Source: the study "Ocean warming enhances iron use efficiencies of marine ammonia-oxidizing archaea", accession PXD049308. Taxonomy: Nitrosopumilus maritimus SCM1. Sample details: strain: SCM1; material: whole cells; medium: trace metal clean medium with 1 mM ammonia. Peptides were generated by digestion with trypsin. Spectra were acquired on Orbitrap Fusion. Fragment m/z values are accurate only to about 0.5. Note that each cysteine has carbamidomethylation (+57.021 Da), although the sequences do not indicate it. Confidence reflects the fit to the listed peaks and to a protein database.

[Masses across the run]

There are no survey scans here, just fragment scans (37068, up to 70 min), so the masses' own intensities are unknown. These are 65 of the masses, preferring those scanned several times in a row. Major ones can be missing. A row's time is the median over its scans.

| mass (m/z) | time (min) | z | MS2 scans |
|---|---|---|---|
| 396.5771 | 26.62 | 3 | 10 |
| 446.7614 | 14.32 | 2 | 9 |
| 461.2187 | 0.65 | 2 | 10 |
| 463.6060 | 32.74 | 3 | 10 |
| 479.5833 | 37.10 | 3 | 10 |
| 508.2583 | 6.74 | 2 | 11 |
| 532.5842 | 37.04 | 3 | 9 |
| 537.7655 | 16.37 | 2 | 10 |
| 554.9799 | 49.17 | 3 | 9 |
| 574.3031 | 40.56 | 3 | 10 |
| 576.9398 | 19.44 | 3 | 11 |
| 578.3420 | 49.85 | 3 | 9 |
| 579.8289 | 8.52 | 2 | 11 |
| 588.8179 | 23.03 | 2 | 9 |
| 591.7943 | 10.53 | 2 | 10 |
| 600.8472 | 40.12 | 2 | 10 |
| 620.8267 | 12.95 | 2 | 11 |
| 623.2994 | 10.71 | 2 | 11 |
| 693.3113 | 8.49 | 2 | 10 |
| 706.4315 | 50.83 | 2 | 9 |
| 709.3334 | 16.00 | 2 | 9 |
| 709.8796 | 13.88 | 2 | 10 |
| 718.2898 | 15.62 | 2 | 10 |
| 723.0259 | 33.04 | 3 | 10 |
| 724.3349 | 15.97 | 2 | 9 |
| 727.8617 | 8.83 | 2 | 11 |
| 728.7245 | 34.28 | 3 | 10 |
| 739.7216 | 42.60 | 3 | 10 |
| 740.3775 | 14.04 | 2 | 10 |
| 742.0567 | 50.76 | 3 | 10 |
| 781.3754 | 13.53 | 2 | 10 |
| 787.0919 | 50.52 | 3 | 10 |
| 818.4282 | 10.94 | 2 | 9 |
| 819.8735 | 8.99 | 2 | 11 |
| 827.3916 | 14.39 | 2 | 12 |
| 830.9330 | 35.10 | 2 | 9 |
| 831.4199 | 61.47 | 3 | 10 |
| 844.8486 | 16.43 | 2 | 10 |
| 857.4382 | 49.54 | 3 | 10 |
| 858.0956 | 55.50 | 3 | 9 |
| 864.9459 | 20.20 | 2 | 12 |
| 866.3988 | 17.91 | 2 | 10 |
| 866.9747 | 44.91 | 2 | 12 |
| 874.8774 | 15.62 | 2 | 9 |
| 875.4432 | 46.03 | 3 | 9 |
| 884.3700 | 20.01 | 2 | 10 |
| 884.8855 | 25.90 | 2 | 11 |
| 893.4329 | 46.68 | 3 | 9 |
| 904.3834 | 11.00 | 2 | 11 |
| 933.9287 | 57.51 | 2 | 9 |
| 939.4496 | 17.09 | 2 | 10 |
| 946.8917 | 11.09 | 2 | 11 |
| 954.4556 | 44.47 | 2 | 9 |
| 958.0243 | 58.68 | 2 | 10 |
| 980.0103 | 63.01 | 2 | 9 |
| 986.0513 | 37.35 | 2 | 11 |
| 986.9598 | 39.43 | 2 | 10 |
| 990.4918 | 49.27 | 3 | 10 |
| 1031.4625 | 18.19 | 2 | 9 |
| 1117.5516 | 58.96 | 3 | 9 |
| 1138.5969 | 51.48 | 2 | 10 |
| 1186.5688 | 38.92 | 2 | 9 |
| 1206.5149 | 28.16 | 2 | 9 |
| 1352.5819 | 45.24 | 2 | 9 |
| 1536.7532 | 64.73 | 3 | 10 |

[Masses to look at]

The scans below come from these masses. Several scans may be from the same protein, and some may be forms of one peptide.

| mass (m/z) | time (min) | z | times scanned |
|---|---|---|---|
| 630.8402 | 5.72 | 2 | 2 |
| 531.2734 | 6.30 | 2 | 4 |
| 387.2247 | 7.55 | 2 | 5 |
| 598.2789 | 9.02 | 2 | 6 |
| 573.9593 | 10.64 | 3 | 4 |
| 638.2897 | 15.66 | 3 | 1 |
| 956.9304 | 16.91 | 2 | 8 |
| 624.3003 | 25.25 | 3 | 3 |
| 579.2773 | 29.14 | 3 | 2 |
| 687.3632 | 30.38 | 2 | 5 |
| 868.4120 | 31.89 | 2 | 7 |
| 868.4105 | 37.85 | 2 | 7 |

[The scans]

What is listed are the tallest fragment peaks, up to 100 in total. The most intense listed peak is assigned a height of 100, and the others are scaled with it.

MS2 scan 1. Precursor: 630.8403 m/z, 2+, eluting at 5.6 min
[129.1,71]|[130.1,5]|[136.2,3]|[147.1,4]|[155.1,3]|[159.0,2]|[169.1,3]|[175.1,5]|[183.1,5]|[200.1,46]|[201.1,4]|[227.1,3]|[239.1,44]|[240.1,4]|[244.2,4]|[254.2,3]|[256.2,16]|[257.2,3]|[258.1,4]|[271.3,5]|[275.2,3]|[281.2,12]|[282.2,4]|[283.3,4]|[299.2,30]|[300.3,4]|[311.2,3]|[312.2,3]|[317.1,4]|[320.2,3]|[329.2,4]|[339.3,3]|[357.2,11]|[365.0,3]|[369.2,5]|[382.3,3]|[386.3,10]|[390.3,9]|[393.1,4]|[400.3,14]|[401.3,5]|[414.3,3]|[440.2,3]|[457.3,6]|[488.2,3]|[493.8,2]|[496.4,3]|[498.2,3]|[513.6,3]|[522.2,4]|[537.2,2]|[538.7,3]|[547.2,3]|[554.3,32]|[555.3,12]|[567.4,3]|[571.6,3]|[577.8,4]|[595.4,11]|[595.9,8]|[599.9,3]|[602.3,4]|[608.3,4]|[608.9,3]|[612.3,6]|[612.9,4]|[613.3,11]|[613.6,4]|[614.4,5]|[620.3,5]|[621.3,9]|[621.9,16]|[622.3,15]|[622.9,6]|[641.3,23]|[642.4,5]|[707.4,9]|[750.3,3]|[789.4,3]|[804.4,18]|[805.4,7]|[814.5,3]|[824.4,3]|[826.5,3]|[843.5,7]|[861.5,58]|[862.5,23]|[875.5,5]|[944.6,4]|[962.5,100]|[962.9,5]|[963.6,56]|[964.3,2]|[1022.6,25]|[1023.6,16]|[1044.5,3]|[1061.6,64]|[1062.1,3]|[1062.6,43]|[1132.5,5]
Assignment: AKVTGYSPAPNR - confident
Annotation: y9 (962.5); y10 (1061.6); y8 (861.5); b2 (200.1); y5 (554.3); b3 (299.2); y6 (641.3); y8 isotope (862.5); y7 (804.4); precursor-H2O²⁺ (621.9); b4 (400.3); b3-H2O (281.2); y5 isotope (555.3); y11²⁺ (595.4); y3 (386.3); b7 (707.4); y7 isotope (805.4); y8-H2O (843.5); b4 isotope (401.3); y3-NH3 (369.2); y1 (175.1); y6 isotope (642.4); b6 (620.3); b2-NH3 (183.1); b9 (875.5); b6-H2O (602.3); y10-NH3 (1044.5); b4-H2O (382.3); y5-NH3 (537.2)

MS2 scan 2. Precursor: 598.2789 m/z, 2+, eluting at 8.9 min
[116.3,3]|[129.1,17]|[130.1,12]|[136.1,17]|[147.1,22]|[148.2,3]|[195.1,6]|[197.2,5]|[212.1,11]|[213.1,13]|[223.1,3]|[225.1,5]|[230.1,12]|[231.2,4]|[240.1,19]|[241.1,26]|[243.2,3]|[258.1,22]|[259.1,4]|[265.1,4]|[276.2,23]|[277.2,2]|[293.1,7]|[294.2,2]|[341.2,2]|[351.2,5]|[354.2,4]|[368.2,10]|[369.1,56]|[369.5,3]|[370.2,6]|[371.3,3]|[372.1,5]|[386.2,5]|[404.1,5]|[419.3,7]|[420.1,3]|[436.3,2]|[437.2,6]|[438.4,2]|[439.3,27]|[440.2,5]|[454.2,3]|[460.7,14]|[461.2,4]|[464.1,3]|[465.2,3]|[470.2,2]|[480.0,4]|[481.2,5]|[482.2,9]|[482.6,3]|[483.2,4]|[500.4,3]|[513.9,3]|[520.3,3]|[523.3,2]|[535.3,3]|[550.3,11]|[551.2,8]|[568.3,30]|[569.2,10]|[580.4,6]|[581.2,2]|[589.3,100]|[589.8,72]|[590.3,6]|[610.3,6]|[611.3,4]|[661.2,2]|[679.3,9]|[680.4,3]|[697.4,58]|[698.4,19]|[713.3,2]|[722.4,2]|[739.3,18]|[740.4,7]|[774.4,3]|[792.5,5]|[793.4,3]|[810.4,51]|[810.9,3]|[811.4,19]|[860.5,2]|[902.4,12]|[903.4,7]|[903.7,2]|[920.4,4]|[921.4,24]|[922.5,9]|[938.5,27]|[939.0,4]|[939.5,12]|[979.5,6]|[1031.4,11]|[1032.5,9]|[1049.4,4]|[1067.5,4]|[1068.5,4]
Assignment: QEQLEEYEK - confident
Annotation: precursor-H2O²⁺ (589.3); y5 (697.4); b3-NH3 (369.1); y6 (810.4); y4 (568.3); y7 (938.5); y3 (439.3); b2-NH3 (241.1); y7-NH3 (921.4); y2 (276.2); b2 (258.1); y1 (147.1); b2-H2O (240.1); y5 isotope (698.4); b6-H2O (739.3); imm Y (136.1); y1-H2O (129.1); b7-H2O (902.4); a2 (230.1); y4-H2O (550.3); b8-H2O (1031.4); b3-H2O (368.2); y4 isotope (569.2); y7-NH3 isotope (922.5); b4-NH3 (482.2); y5-H2O (679.3); b5-H2O (610.3); y3 isotope (440.2); b4-H2O (481.2); y6-H2O (792.5); b3 (386.2); y8 (1067.5)

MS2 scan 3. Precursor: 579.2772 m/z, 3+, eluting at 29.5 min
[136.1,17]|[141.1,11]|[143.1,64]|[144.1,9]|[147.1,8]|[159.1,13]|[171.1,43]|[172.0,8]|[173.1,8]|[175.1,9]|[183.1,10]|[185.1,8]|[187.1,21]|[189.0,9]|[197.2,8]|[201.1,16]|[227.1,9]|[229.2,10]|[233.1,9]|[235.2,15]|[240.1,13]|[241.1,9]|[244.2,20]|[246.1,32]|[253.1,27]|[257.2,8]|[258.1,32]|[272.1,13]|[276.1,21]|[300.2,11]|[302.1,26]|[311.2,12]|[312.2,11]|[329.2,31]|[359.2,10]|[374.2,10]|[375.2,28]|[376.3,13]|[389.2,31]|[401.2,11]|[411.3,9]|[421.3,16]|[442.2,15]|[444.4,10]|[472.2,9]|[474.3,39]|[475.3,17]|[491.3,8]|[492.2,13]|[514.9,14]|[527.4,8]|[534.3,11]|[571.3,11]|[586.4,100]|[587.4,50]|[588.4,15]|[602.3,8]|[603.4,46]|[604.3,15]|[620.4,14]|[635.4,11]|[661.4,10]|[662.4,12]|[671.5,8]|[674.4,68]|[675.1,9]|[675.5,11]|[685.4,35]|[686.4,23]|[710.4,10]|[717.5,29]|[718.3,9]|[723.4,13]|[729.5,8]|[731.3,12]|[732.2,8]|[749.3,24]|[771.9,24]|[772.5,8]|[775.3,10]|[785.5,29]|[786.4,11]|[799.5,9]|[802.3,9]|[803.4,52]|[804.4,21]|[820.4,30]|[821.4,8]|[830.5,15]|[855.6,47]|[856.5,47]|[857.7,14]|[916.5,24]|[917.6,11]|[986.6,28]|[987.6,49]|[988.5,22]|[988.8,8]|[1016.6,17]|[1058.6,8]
Assignment: EQAYQEALEAEVEAR - confident
Annotation: y6 (674.4); y7 (803.4); y9 (987.6); y5 (603.4); y4 (474.3); b2 (258.1); y2 (246.1); b3 (329.2); b7 (820.4); y3 (375.2); y8 (916.5); b6 (749.3); y9 isotope (988.5); y7 isotope (804.4); imm Y (136.1); y5 isotope (604.3); b4 (492.2); b3-H2O (311.2); y8 isotope (917.6); y2-NH3 (229.2); y1 (175.1); b7-H2O (802.3); b7 isotope (821.4); b14-H2O²⁺ (772.5); b5-H2O (602.3)

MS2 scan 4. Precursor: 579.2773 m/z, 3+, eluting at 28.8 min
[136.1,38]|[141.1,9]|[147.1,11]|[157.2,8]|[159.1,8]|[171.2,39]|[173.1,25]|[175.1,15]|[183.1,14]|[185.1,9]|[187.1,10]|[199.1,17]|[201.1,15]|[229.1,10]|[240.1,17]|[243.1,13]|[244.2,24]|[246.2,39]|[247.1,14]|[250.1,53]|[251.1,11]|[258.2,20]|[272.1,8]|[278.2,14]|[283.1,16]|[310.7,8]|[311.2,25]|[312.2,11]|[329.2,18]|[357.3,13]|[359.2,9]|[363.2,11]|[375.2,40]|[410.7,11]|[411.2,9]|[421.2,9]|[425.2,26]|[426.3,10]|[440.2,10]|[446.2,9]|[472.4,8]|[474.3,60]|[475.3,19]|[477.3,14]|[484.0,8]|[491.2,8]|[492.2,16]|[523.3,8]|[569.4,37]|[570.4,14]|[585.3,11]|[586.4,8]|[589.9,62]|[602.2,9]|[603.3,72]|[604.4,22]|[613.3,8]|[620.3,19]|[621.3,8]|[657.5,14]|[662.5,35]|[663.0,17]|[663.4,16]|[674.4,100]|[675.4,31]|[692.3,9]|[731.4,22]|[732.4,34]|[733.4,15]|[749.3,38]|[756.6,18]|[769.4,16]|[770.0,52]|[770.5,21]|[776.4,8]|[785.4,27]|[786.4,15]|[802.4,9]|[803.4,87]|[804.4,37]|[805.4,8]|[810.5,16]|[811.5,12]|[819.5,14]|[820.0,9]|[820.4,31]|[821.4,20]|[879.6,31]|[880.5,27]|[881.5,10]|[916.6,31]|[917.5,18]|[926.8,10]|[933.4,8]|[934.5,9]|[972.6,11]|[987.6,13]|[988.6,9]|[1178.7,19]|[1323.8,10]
The same precursor as scan 3. The peaks in common include that scan's y2, y3, y4, y5, y6, y7, y8 and y9.
Assignment: EQAYQEALEAEVEAR - confident
Annotation: y6 (674.4); y7 (803.4); y5 (603.3); y4 (474.3); y3 (375.2); y2 (246.2); imm Y (136.1); b6 (749.3); y7 isotope (804.4); y6 isotope (675.4); y8 (916.6); b7 (820.4); b3-H2O (311.2); y5 isotope (604.4); b2 (258.2); b7 isotope (821.4); y4 isotope (475.3); b5 (620.3); y8 isotope (917.5); b3 (329.2); b2-H2O (240.1); b4 (492.2); y1 (175.1); y9 (987.6); b7²⁺ (410.7); y5-H2O (585.3); y2-NH3 (229.1); y9 isotope (988.6); b5-H2O (602.2); b5 isotope (621.3); y1-H2O (157.2); b8 (933.4)

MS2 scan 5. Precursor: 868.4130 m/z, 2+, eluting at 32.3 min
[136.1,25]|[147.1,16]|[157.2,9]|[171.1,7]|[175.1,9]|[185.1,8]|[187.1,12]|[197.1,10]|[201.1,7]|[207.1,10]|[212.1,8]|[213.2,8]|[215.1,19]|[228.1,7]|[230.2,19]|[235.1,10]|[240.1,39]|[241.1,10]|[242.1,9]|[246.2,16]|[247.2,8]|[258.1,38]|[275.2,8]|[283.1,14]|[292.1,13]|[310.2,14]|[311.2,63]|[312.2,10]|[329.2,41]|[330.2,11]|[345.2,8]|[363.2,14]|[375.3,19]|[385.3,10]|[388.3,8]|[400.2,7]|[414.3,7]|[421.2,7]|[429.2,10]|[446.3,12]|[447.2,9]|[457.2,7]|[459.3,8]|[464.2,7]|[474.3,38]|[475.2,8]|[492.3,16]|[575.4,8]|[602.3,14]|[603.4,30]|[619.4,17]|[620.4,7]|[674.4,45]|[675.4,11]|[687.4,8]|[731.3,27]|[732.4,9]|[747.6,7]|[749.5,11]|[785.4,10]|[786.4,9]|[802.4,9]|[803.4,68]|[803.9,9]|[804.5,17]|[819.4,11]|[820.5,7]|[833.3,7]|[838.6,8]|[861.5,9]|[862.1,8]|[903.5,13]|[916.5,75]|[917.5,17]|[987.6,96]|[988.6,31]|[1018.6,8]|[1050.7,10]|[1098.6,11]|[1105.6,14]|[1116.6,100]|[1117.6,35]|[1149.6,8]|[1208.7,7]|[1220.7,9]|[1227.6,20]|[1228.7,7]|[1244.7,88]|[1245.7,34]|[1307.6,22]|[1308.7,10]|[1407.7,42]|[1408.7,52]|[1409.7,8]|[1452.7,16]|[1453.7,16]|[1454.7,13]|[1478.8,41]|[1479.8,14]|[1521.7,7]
The same neutral mass as scan 4, at another charge, but 3 min later. Recurring here: scan 4's y2, y3, y4, y5, y6, y7, y8 and y9.
Assignment: EQAYQEALEAEVEAR - confident
Annotation: y10 (1116.6); y9 (987.6); y11 (1244.7); y8 (916.5); y7 (803.4); b3-H2O (311.2); y6 (674.4); y12 (1407.7); b3 (329.2); y13 (1478.8); b2-H2O (240.1); y4 (474.3); b2 (258.1); y10 isotope (1117.6); y11 isotope (1245.7); y9 isotope (988.6); y5 (603.4); b6-H2O (731.3); imm Y (136.1); y11-NH3 (1227.6); a2 (230.2); y3 (375.3); y8 isotope (917.5); b4 (492.3); y2 (246.2); b5-H2O (602.3); y13 isotope (1479.8); a10 (1105.6); y6 isotope (675.4); y10-H2O (1098.6); b6 (749.5); y7-H2O (785.4); b7-H2O (802.4); y1-H2O (157.2); y14²⁺ (803.9); y1 (175.1); y4-NH3 (457.2); y2-H2O (228.1); a4 (464.2); y11-NH3 isotope (1228.7)

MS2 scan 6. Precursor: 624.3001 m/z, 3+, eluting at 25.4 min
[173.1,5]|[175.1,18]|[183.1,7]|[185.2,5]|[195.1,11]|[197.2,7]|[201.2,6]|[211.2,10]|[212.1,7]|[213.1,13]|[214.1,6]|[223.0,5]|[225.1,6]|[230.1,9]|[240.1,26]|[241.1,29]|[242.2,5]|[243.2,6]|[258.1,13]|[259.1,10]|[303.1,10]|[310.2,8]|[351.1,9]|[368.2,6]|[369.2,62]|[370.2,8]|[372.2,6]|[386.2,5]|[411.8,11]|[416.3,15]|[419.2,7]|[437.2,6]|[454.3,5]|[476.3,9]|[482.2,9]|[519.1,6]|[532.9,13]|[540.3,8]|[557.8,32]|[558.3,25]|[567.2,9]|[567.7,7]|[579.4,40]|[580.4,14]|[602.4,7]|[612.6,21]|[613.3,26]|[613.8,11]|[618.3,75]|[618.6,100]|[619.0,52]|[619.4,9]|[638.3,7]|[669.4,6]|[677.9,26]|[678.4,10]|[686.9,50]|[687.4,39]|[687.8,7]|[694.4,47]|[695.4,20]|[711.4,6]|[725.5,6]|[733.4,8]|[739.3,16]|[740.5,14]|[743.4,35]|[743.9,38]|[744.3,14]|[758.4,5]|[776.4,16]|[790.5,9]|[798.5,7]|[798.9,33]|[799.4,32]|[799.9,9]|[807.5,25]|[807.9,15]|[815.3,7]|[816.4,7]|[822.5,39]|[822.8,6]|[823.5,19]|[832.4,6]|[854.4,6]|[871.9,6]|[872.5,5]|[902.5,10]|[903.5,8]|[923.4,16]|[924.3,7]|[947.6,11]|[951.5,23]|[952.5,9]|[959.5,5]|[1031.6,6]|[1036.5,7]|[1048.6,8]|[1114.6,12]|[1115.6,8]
Compared with scan 2, the neutral mass is about 675.34 Da heavier. Recurring here: that scan's b2 and b3. Moved by the same mass: that scan's y1 to 822.5 (y6 here), y2 to 951.5 (y7 here), y3 to 1114.6 (y8 here).
Assignment: QEQLEEYEKDYLQR - confident
Annotation: precursor-H2O³⁺ (618.6); b3-NH3 (369.2); y10²⁺ (686.9); y5 (694.4); y4 (579.4); y6 (822.5); y11²⁺ (743.4); y8²⁺ (557.8); b2-NH3 (241.1); y10-H2O²⁺ (677.9); b2-H2O (240.1); y12²⁺ (807.5); y7 (951.5); y5 isotope (695.4); y1 (175.1); b6-H2O (739.3); y3 (416.3); y4 isotope (580.4); b2 (258.1); y8 (1114.6); y6²⁺ (411.8); y2 (303.1); b7-H2O (902.5); b4-NH3 (482.2); a2 (230.1); y7²⁺ (476.3); y7 isotope (952.5); y8 isotope (1115.6); b3-NH3 isotope (370.2); b3-H2O (368.2); y13²⁺ (871.9); b3 (386.2)

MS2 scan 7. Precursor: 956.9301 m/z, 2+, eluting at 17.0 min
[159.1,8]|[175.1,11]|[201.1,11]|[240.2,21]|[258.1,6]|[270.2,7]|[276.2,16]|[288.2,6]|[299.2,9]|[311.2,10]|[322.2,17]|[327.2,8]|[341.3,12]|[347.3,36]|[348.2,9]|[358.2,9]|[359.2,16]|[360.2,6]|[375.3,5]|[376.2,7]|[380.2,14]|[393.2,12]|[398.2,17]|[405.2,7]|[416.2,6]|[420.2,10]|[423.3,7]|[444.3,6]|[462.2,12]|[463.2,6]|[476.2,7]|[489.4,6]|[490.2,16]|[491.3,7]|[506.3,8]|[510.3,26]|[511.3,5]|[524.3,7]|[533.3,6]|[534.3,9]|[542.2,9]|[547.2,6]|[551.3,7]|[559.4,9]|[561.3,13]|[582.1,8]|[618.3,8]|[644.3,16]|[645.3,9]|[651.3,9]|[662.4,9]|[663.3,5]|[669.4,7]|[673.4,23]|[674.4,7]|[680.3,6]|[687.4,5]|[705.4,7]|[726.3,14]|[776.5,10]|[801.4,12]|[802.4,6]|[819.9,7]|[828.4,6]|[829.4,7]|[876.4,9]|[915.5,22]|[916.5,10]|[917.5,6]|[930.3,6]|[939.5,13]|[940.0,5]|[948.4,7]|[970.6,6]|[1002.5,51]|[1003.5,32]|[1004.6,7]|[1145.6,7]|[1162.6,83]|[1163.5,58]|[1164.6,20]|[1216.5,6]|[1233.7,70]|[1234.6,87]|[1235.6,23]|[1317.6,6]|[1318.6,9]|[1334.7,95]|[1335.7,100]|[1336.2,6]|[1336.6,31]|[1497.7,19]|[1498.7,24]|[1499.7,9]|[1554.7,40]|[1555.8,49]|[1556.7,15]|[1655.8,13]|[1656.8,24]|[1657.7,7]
Assignment: ASVTGYTACSNQYYATR - confident
Annotation: y11 (1334.7); y9 (1162.6); y10 (1233.7); y9 isotope (1163.5); y8 (1002.5); y13 (1554.7); y3 (347.3); y8 isotope (1003.5); y4 (510.3); y5 (673.4); y7 (915.5); b3-H2O (240.2); y12 (1497.7); b5-H2O (398.2); b4 (359.2); y2 (276.2); y14 (1655.8); b6-H2O (561.3); y6 (801.4); b4-H2O (341.3); y1 (175.1); y7 isotope (916.5); b7-H2O (662.4); y9²⁺ (582.1); b2 (159.1); y5 isotope (674.4); y9-NH3 (1145.6); a6 (551.3); b5 (416.2); y11-NH3 (1317.6); y14²⁺ (828.4); b7 (680.3); y6 isotope (802.4); y10-NH3 (1216.5); y4 isotope (511.3)

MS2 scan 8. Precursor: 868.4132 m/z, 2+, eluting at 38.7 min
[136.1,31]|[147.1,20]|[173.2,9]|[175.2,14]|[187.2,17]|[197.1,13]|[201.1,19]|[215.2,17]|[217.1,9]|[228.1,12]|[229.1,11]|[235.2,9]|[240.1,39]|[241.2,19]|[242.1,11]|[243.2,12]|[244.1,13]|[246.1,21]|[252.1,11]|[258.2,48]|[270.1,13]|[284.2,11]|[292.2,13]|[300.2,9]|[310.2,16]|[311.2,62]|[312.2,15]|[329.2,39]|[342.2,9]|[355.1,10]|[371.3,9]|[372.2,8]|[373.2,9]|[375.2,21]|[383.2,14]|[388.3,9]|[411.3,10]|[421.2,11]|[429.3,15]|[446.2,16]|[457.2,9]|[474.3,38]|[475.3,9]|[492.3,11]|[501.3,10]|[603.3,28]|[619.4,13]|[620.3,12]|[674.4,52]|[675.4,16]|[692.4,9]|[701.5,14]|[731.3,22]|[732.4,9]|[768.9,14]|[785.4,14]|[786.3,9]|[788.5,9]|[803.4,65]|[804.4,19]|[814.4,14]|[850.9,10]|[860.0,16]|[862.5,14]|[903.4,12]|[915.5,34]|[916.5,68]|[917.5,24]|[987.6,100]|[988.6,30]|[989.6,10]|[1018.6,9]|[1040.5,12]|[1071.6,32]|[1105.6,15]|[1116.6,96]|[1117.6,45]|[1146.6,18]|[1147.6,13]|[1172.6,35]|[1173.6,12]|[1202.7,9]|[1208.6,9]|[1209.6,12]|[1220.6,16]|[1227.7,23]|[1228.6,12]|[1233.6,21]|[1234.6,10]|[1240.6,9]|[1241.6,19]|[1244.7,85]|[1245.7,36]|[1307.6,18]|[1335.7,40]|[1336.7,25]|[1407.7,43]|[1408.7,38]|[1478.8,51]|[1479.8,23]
Same precursor as scan 5, but 6 min later. Shared peaks include that scan's y6, y7, y8, y9, y10, y11, y12 and y13.
Assignment: EQAYQEALEAEVEAR - confident
Annotation: y9 (987.6); y10 (1116.6); y11 (1244.7); y8 (916.5); y7 (803.4); b3-H2O (311.2); y6 (674.4); y13 (1478.8); b2 (258.2); y10 isotope (1117.6); y12 (1407.7); b3 (329.2); b2-H2O (240.1); y4 (474.3); y12 isotope (1408.7); y11 isotope (1245.7); b8-H2O (915.5); imm Y (136.1); y9 isotope (988.6); y5 or b5-NH3 (603.3); y8 isotope (917.5); y11-NH3 (1227.7); y13 isotope (1479.8); b6-H2O (731.3); y2 (246.1); y3 (375.2); y7 isotope (804.4); y6 isotope (675.4); a10 (1105.6); y1 (175.2); y7-H2O (785.4); b5 (620.3); y11-NH3 isotope (1228.6); b4 (492.3); y4-NH3 (457.2); y7-H2O isotope (786.3)

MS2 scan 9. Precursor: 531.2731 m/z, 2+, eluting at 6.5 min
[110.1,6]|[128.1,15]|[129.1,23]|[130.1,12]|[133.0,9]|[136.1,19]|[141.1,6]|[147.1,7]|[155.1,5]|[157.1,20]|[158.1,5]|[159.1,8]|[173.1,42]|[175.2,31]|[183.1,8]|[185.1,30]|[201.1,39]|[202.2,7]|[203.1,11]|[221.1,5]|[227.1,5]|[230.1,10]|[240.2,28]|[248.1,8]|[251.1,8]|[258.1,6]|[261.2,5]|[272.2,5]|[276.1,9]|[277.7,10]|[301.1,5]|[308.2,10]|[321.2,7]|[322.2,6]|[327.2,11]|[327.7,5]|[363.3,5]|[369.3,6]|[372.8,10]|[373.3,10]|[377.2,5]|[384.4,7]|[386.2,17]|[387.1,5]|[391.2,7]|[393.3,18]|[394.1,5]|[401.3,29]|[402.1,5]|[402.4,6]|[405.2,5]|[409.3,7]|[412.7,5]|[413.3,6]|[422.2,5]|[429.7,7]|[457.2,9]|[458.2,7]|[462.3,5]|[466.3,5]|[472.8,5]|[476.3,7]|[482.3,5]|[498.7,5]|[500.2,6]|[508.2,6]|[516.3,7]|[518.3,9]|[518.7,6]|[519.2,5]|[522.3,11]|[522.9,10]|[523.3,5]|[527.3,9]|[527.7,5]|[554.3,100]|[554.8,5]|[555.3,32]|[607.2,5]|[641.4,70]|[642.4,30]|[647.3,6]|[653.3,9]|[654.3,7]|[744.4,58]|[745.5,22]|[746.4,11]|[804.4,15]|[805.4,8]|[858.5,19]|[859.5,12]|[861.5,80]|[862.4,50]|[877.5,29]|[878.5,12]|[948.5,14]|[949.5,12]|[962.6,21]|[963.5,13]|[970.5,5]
Compared with scan 1, the neutral mass is about 199.13 Da lighter. Recurring here: that scan's y1, y3, y5, y6, y7, y8 and y9. Moved by the same mass: scan 1's b4 to 201.1 (b2 here), b7 to 508.2 (b5 here).
Assignment: VTGYSPAPNR - confident
Annotation: y5 (554.3); y8 (861.5); y6 (641.4); y8 isotope (862.4); a2 (173.1); b2 (201.1); y1 (175.2); y6 isotope (642.4); b3-H2O (240.2); y9 (962.6); y1-H2O (157.1); imm Y (136.1); a4 (393.3); y3 (386.2); y7 (804.4); y9 isotope (963.5); precursor-H2O²⁺ (522.3); y5²⁺ (277.7); a3 (230.1); y4 (457.2); y7 isotope (805.4); b2-H2O (183.1); y6²⁺ (321.2); b5 (508.2); b3 (258.1); y3-NH3 (369.3); y2-NH3 (272.2); y3 isotope (387.1)

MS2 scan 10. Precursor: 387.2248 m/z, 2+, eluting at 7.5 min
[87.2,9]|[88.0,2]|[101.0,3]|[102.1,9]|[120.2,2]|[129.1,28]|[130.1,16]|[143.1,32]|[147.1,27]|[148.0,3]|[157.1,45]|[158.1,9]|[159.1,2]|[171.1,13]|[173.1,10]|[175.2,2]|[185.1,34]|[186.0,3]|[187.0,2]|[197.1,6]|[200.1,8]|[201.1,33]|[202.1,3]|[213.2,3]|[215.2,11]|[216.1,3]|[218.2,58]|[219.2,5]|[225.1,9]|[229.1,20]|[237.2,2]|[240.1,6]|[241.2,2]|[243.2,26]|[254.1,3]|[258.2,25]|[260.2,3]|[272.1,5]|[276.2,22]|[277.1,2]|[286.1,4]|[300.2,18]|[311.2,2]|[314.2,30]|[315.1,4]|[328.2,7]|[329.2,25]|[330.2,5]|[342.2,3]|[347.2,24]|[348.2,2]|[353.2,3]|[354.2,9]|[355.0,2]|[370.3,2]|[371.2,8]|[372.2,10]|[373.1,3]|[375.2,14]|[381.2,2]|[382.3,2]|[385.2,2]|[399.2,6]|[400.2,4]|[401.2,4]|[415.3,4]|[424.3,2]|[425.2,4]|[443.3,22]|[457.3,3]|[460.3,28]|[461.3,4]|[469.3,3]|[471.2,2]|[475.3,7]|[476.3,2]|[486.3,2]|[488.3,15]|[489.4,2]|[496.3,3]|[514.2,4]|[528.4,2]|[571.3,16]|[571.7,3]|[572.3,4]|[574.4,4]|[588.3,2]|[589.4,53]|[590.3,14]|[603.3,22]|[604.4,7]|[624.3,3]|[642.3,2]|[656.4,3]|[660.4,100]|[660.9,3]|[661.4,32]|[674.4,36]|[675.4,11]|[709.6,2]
Assignment: IAELEAK - confident
Annotation: y6 (660.4); y2 (218.2); y5 (589.4); a2 (157.1); b2 (185.1); y2-NH3 (201.1); b3 (314.2); y4 (460.3); y1-H2O (129.1); y1 (147.1); y3-H2O (329.2); y3 (347.2); y4-NH3 (443.3); y5-H2O (571.3); y5 isotope (590.3); y2-H2O (200.1); y4 isotope (461.3); y6-H2O (642.3)

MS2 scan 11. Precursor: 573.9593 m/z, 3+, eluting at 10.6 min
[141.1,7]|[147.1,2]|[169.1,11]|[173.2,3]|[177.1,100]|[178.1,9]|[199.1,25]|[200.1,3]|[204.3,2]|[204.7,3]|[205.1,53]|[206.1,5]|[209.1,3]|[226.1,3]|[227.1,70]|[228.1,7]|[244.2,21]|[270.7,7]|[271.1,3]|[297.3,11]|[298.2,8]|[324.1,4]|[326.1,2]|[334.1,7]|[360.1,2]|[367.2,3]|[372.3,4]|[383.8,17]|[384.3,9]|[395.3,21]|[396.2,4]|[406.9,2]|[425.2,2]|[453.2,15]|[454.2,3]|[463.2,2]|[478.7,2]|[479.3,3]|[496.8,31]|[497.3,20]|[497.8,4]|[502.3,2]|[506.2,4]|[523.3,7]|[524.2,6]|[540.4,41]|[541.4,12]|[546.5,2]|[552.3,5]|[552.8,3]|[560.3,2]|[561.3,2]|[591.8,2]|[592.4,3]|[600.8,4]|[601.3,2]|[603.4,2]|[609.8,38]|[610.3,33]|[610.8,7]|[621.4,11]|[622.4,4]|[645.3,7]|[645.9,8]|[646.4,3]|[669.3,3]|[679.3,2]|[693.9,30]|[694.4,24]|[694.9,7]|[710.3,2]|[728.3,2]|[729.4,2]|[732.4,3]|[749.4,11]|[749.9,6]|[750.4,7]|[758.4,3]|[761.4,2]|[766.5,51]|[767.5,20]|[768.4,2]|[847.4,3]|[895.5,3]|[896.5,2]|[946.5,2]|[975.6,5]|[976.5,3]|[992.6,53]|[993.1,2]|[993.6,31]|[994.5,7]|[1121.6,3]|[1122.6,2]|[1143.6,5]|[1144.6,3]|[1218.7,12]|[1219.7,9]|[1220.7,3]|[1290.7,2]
Assignment: GFEPAPEPEPEPAKPK - confident
Annotation: a2 (177.1); y9 (992.6); b2 (205.1); y7 (766.5); y5 (540.4); y11²⁺ (609.8); y9²⁺ (496.8); y13²⁺ (693.9); y2 (244.2); y7 isotope (767.5); y7²⁺ (383.8); y5 isotope (541.4); y11 (1218.7); y14-H2O²⁺ or y7-NH3 (749.4); y11 isotope (1219.7); b3 (334.1); y12²⁺ (645.3); y9-NH3 (975.6); y3 (372.3); y10 (1121.6); y14²⁺ (758.4); y9-NH3 isotope (976.5); y2-H2O (226.1); y8 (895.5); y6 (669.3); b7 (728.3); y10²⁺ (561.3); y1 (147.1); b5 (502.3); y10 isotope (1122.6); y8 isotope (896.5)

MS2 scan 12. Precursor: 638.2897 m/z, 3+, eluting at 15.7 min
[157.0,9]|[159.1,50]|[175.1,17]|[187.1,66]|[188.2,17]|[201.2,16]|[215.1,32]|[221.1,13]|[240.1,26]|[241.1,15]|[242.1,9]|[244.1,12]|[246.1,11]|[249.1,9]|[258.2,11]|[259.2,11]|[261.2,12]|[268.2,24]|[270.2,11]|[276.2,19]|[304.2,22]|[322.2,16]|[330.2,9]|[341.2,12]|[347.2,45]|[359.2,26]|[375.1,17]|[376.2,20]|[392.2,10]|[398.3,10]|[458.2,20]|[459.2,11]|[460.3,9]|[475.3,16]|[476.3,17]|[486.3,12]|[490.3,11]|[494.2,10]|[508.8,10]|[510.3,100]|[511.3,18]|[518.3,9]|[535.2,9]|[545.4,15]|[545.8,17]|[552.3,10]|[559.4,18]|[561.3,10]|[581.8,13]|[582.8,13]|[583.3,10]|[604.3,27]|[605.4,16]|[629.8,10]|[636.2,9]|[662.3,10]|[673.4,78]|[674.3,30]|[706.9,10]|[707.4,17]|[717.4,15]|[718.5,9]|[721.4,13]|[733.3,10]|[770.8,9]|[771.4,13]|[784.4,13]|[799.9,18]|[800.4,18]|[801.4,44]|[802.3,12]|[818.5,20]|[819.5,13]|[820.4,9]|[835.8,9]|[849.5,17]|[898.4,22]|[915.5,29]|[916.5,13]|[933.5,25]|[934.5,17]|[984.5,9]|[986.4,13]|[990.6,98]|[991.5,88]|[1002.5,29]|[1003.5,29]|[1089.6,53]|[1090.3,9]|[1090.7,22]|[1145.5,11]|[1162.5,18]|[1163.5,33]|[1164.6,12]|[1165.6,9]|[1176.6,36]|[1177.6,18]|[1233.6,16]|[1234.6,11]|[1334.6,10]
Same neutral mass as scan 7, in a different charge state. Recurring here: scan 7's y5, y6, y7, y8, y9, y9²⁺, y10 and y11.
Assignment: ASVTGYTACSNQYYATR - confident
Annotation: y4 (510.3); y5 (673.4); b2 (159.1); y3 (347.2); y6 (801.4); y5 isotope (674.3); y7 (915.5); y8 (1002.5); b4 (359.2); y7-NH3 (898.4); b8²⁺ (376.2); y2 (276.2); y4 isotope (511.3); y9 (1162.5); y1 (175.1); y10 (1233.6); y7 isotope (916.5); y9²⁺ (581.8); b4-H2O (341.2); y6 isotope (802.3); y2-NH3 (259.2); y10 isotope (1234.6); b3 (258.2); b6-H2O (561.3); b7-H2O (662.3); b8-H2O (733.3); b5-H2O (398.3); y11 (1334.6); y3-NH3 (330.2)

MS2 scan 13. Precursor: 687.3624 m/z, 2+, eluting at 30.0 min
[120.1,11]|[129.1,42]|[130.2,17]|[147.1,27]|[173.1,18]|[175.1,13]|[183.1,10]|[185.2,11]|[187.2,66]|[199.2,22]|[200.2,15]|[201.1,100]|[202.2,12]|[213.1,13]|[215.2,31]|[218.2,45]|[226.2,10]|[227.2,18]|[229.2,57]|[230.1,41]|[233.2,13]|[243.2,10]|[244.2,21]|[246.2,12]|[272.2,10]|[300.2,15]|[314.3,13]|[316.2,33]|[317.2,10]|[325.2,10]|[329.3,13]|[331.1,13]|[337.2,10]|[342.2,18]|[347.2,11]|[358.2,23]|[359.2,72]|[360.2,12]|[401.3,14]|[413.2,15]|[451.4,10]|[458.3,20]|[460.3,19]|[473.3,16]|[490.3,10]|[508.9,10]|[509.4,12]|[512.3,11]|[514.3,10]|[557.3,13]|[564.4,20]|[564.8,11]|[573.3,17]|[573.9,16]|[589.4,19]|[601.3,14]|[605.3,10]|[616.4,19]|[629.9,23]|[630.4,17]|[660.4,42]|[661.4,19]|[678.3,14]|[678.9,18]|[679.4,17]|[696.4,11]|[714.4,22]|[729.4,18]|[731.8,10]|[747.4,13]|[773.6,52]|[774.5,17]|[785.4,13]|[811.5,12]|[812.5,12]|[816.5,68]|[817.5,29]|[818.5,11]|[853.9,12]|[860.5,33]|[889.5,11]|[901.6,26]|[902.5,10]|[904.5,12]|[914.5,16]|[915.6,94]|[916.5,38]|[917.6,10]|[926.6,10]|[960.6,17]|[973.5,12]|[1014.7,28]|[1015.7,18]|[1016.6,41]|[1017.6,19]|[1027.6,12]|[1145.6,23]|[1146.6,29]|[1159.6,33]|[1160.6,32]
Against scan 10, the neutral mass is about 600.28 Da heavier. The peaks in common include that scan's y1, y2, y3, y4, y5 and y6. Moved by the same mass: that scan's b2 to 785.4 (b7 here), b3 to 914.5 (b8 here).
Assignment: DLEDKIAELEAK - confident
Annotation: a2 (201.1); b2 (229.2); y7 (773.6); y2 (218.2); y1-H2O (129.1); y6 (660.4); y9 (1016.6); y1 (147.1); y8 (901.6); b3 (358.2); y10 (1145.6); y11²⁺ (629.9); b6 (714.4); y5 (589.4); y4 (460.3); y6 isotope (661.4); y9 isotope (1017.6); a5 or y10²⁺ (573.3); y7 isotope (774.5); b4 (473.3); b8 (914.5); precursor-H2O²⁺ (678.3); b5 (601.3); b7 (785.4); b9 (1027.6); b6-H2O (696.4); y3 (347.2); y9²⁺ (508.9); y8²⁺ (451.4); y8 isotope (902.5)

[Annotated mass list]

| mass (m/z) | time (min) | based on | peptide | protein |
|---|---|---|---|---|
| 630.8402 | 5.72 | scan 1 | AKVTGYSPAPNR | Trans-sialidase (A9A242) |
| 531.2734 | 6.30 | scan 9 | VTGYSPAPNR | Trans-sialidase (A9A242) |
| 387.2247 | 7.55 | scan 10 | IAELEAK | Trans-sialidase (A9A242) |
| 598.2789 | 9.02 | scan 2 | QEQLEEYEK | Trans-sialidase (A9A242) |
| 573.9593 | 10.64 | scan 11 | GFEPAPEPEPEPAKPK | Trans-sialidase (A9A242) |
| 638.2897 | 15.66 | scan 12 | ASVTGYTACSNQYYATR | Trans-sialidase (A9A242) |
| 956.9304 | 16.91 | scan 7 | ASVTGYTACSNQYYATR | Trans-sialidase (A9A242) |
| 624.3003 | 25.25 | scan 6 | QEQLEEYEKDYLQR | Trans-sialidase (A9A242) |
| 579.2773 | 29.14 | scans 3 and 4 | EQAYQEALEAEVEAR | Trans-sialidase (A9A242) |
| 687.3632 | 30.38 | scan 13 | DLEDKIAELEAK | a variant or close relative of Trans-sialidase (A9A242) |
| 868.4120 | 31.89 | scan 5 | EQAYQEALEAEVEAR | Trans-sialidase (A9A242) |
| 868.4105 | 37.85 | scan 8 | EQAYQEALEAEVEAR | Trans-sialidase (A9A242) |

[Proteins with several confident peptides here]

- Scans 1, 2, 3, 4, 5, 6, 7, 8, 9, 10, 11, 12 and 13: 9 peptides of Trans-sialidase (Nmar_0559, A9A242) or of its close relatives.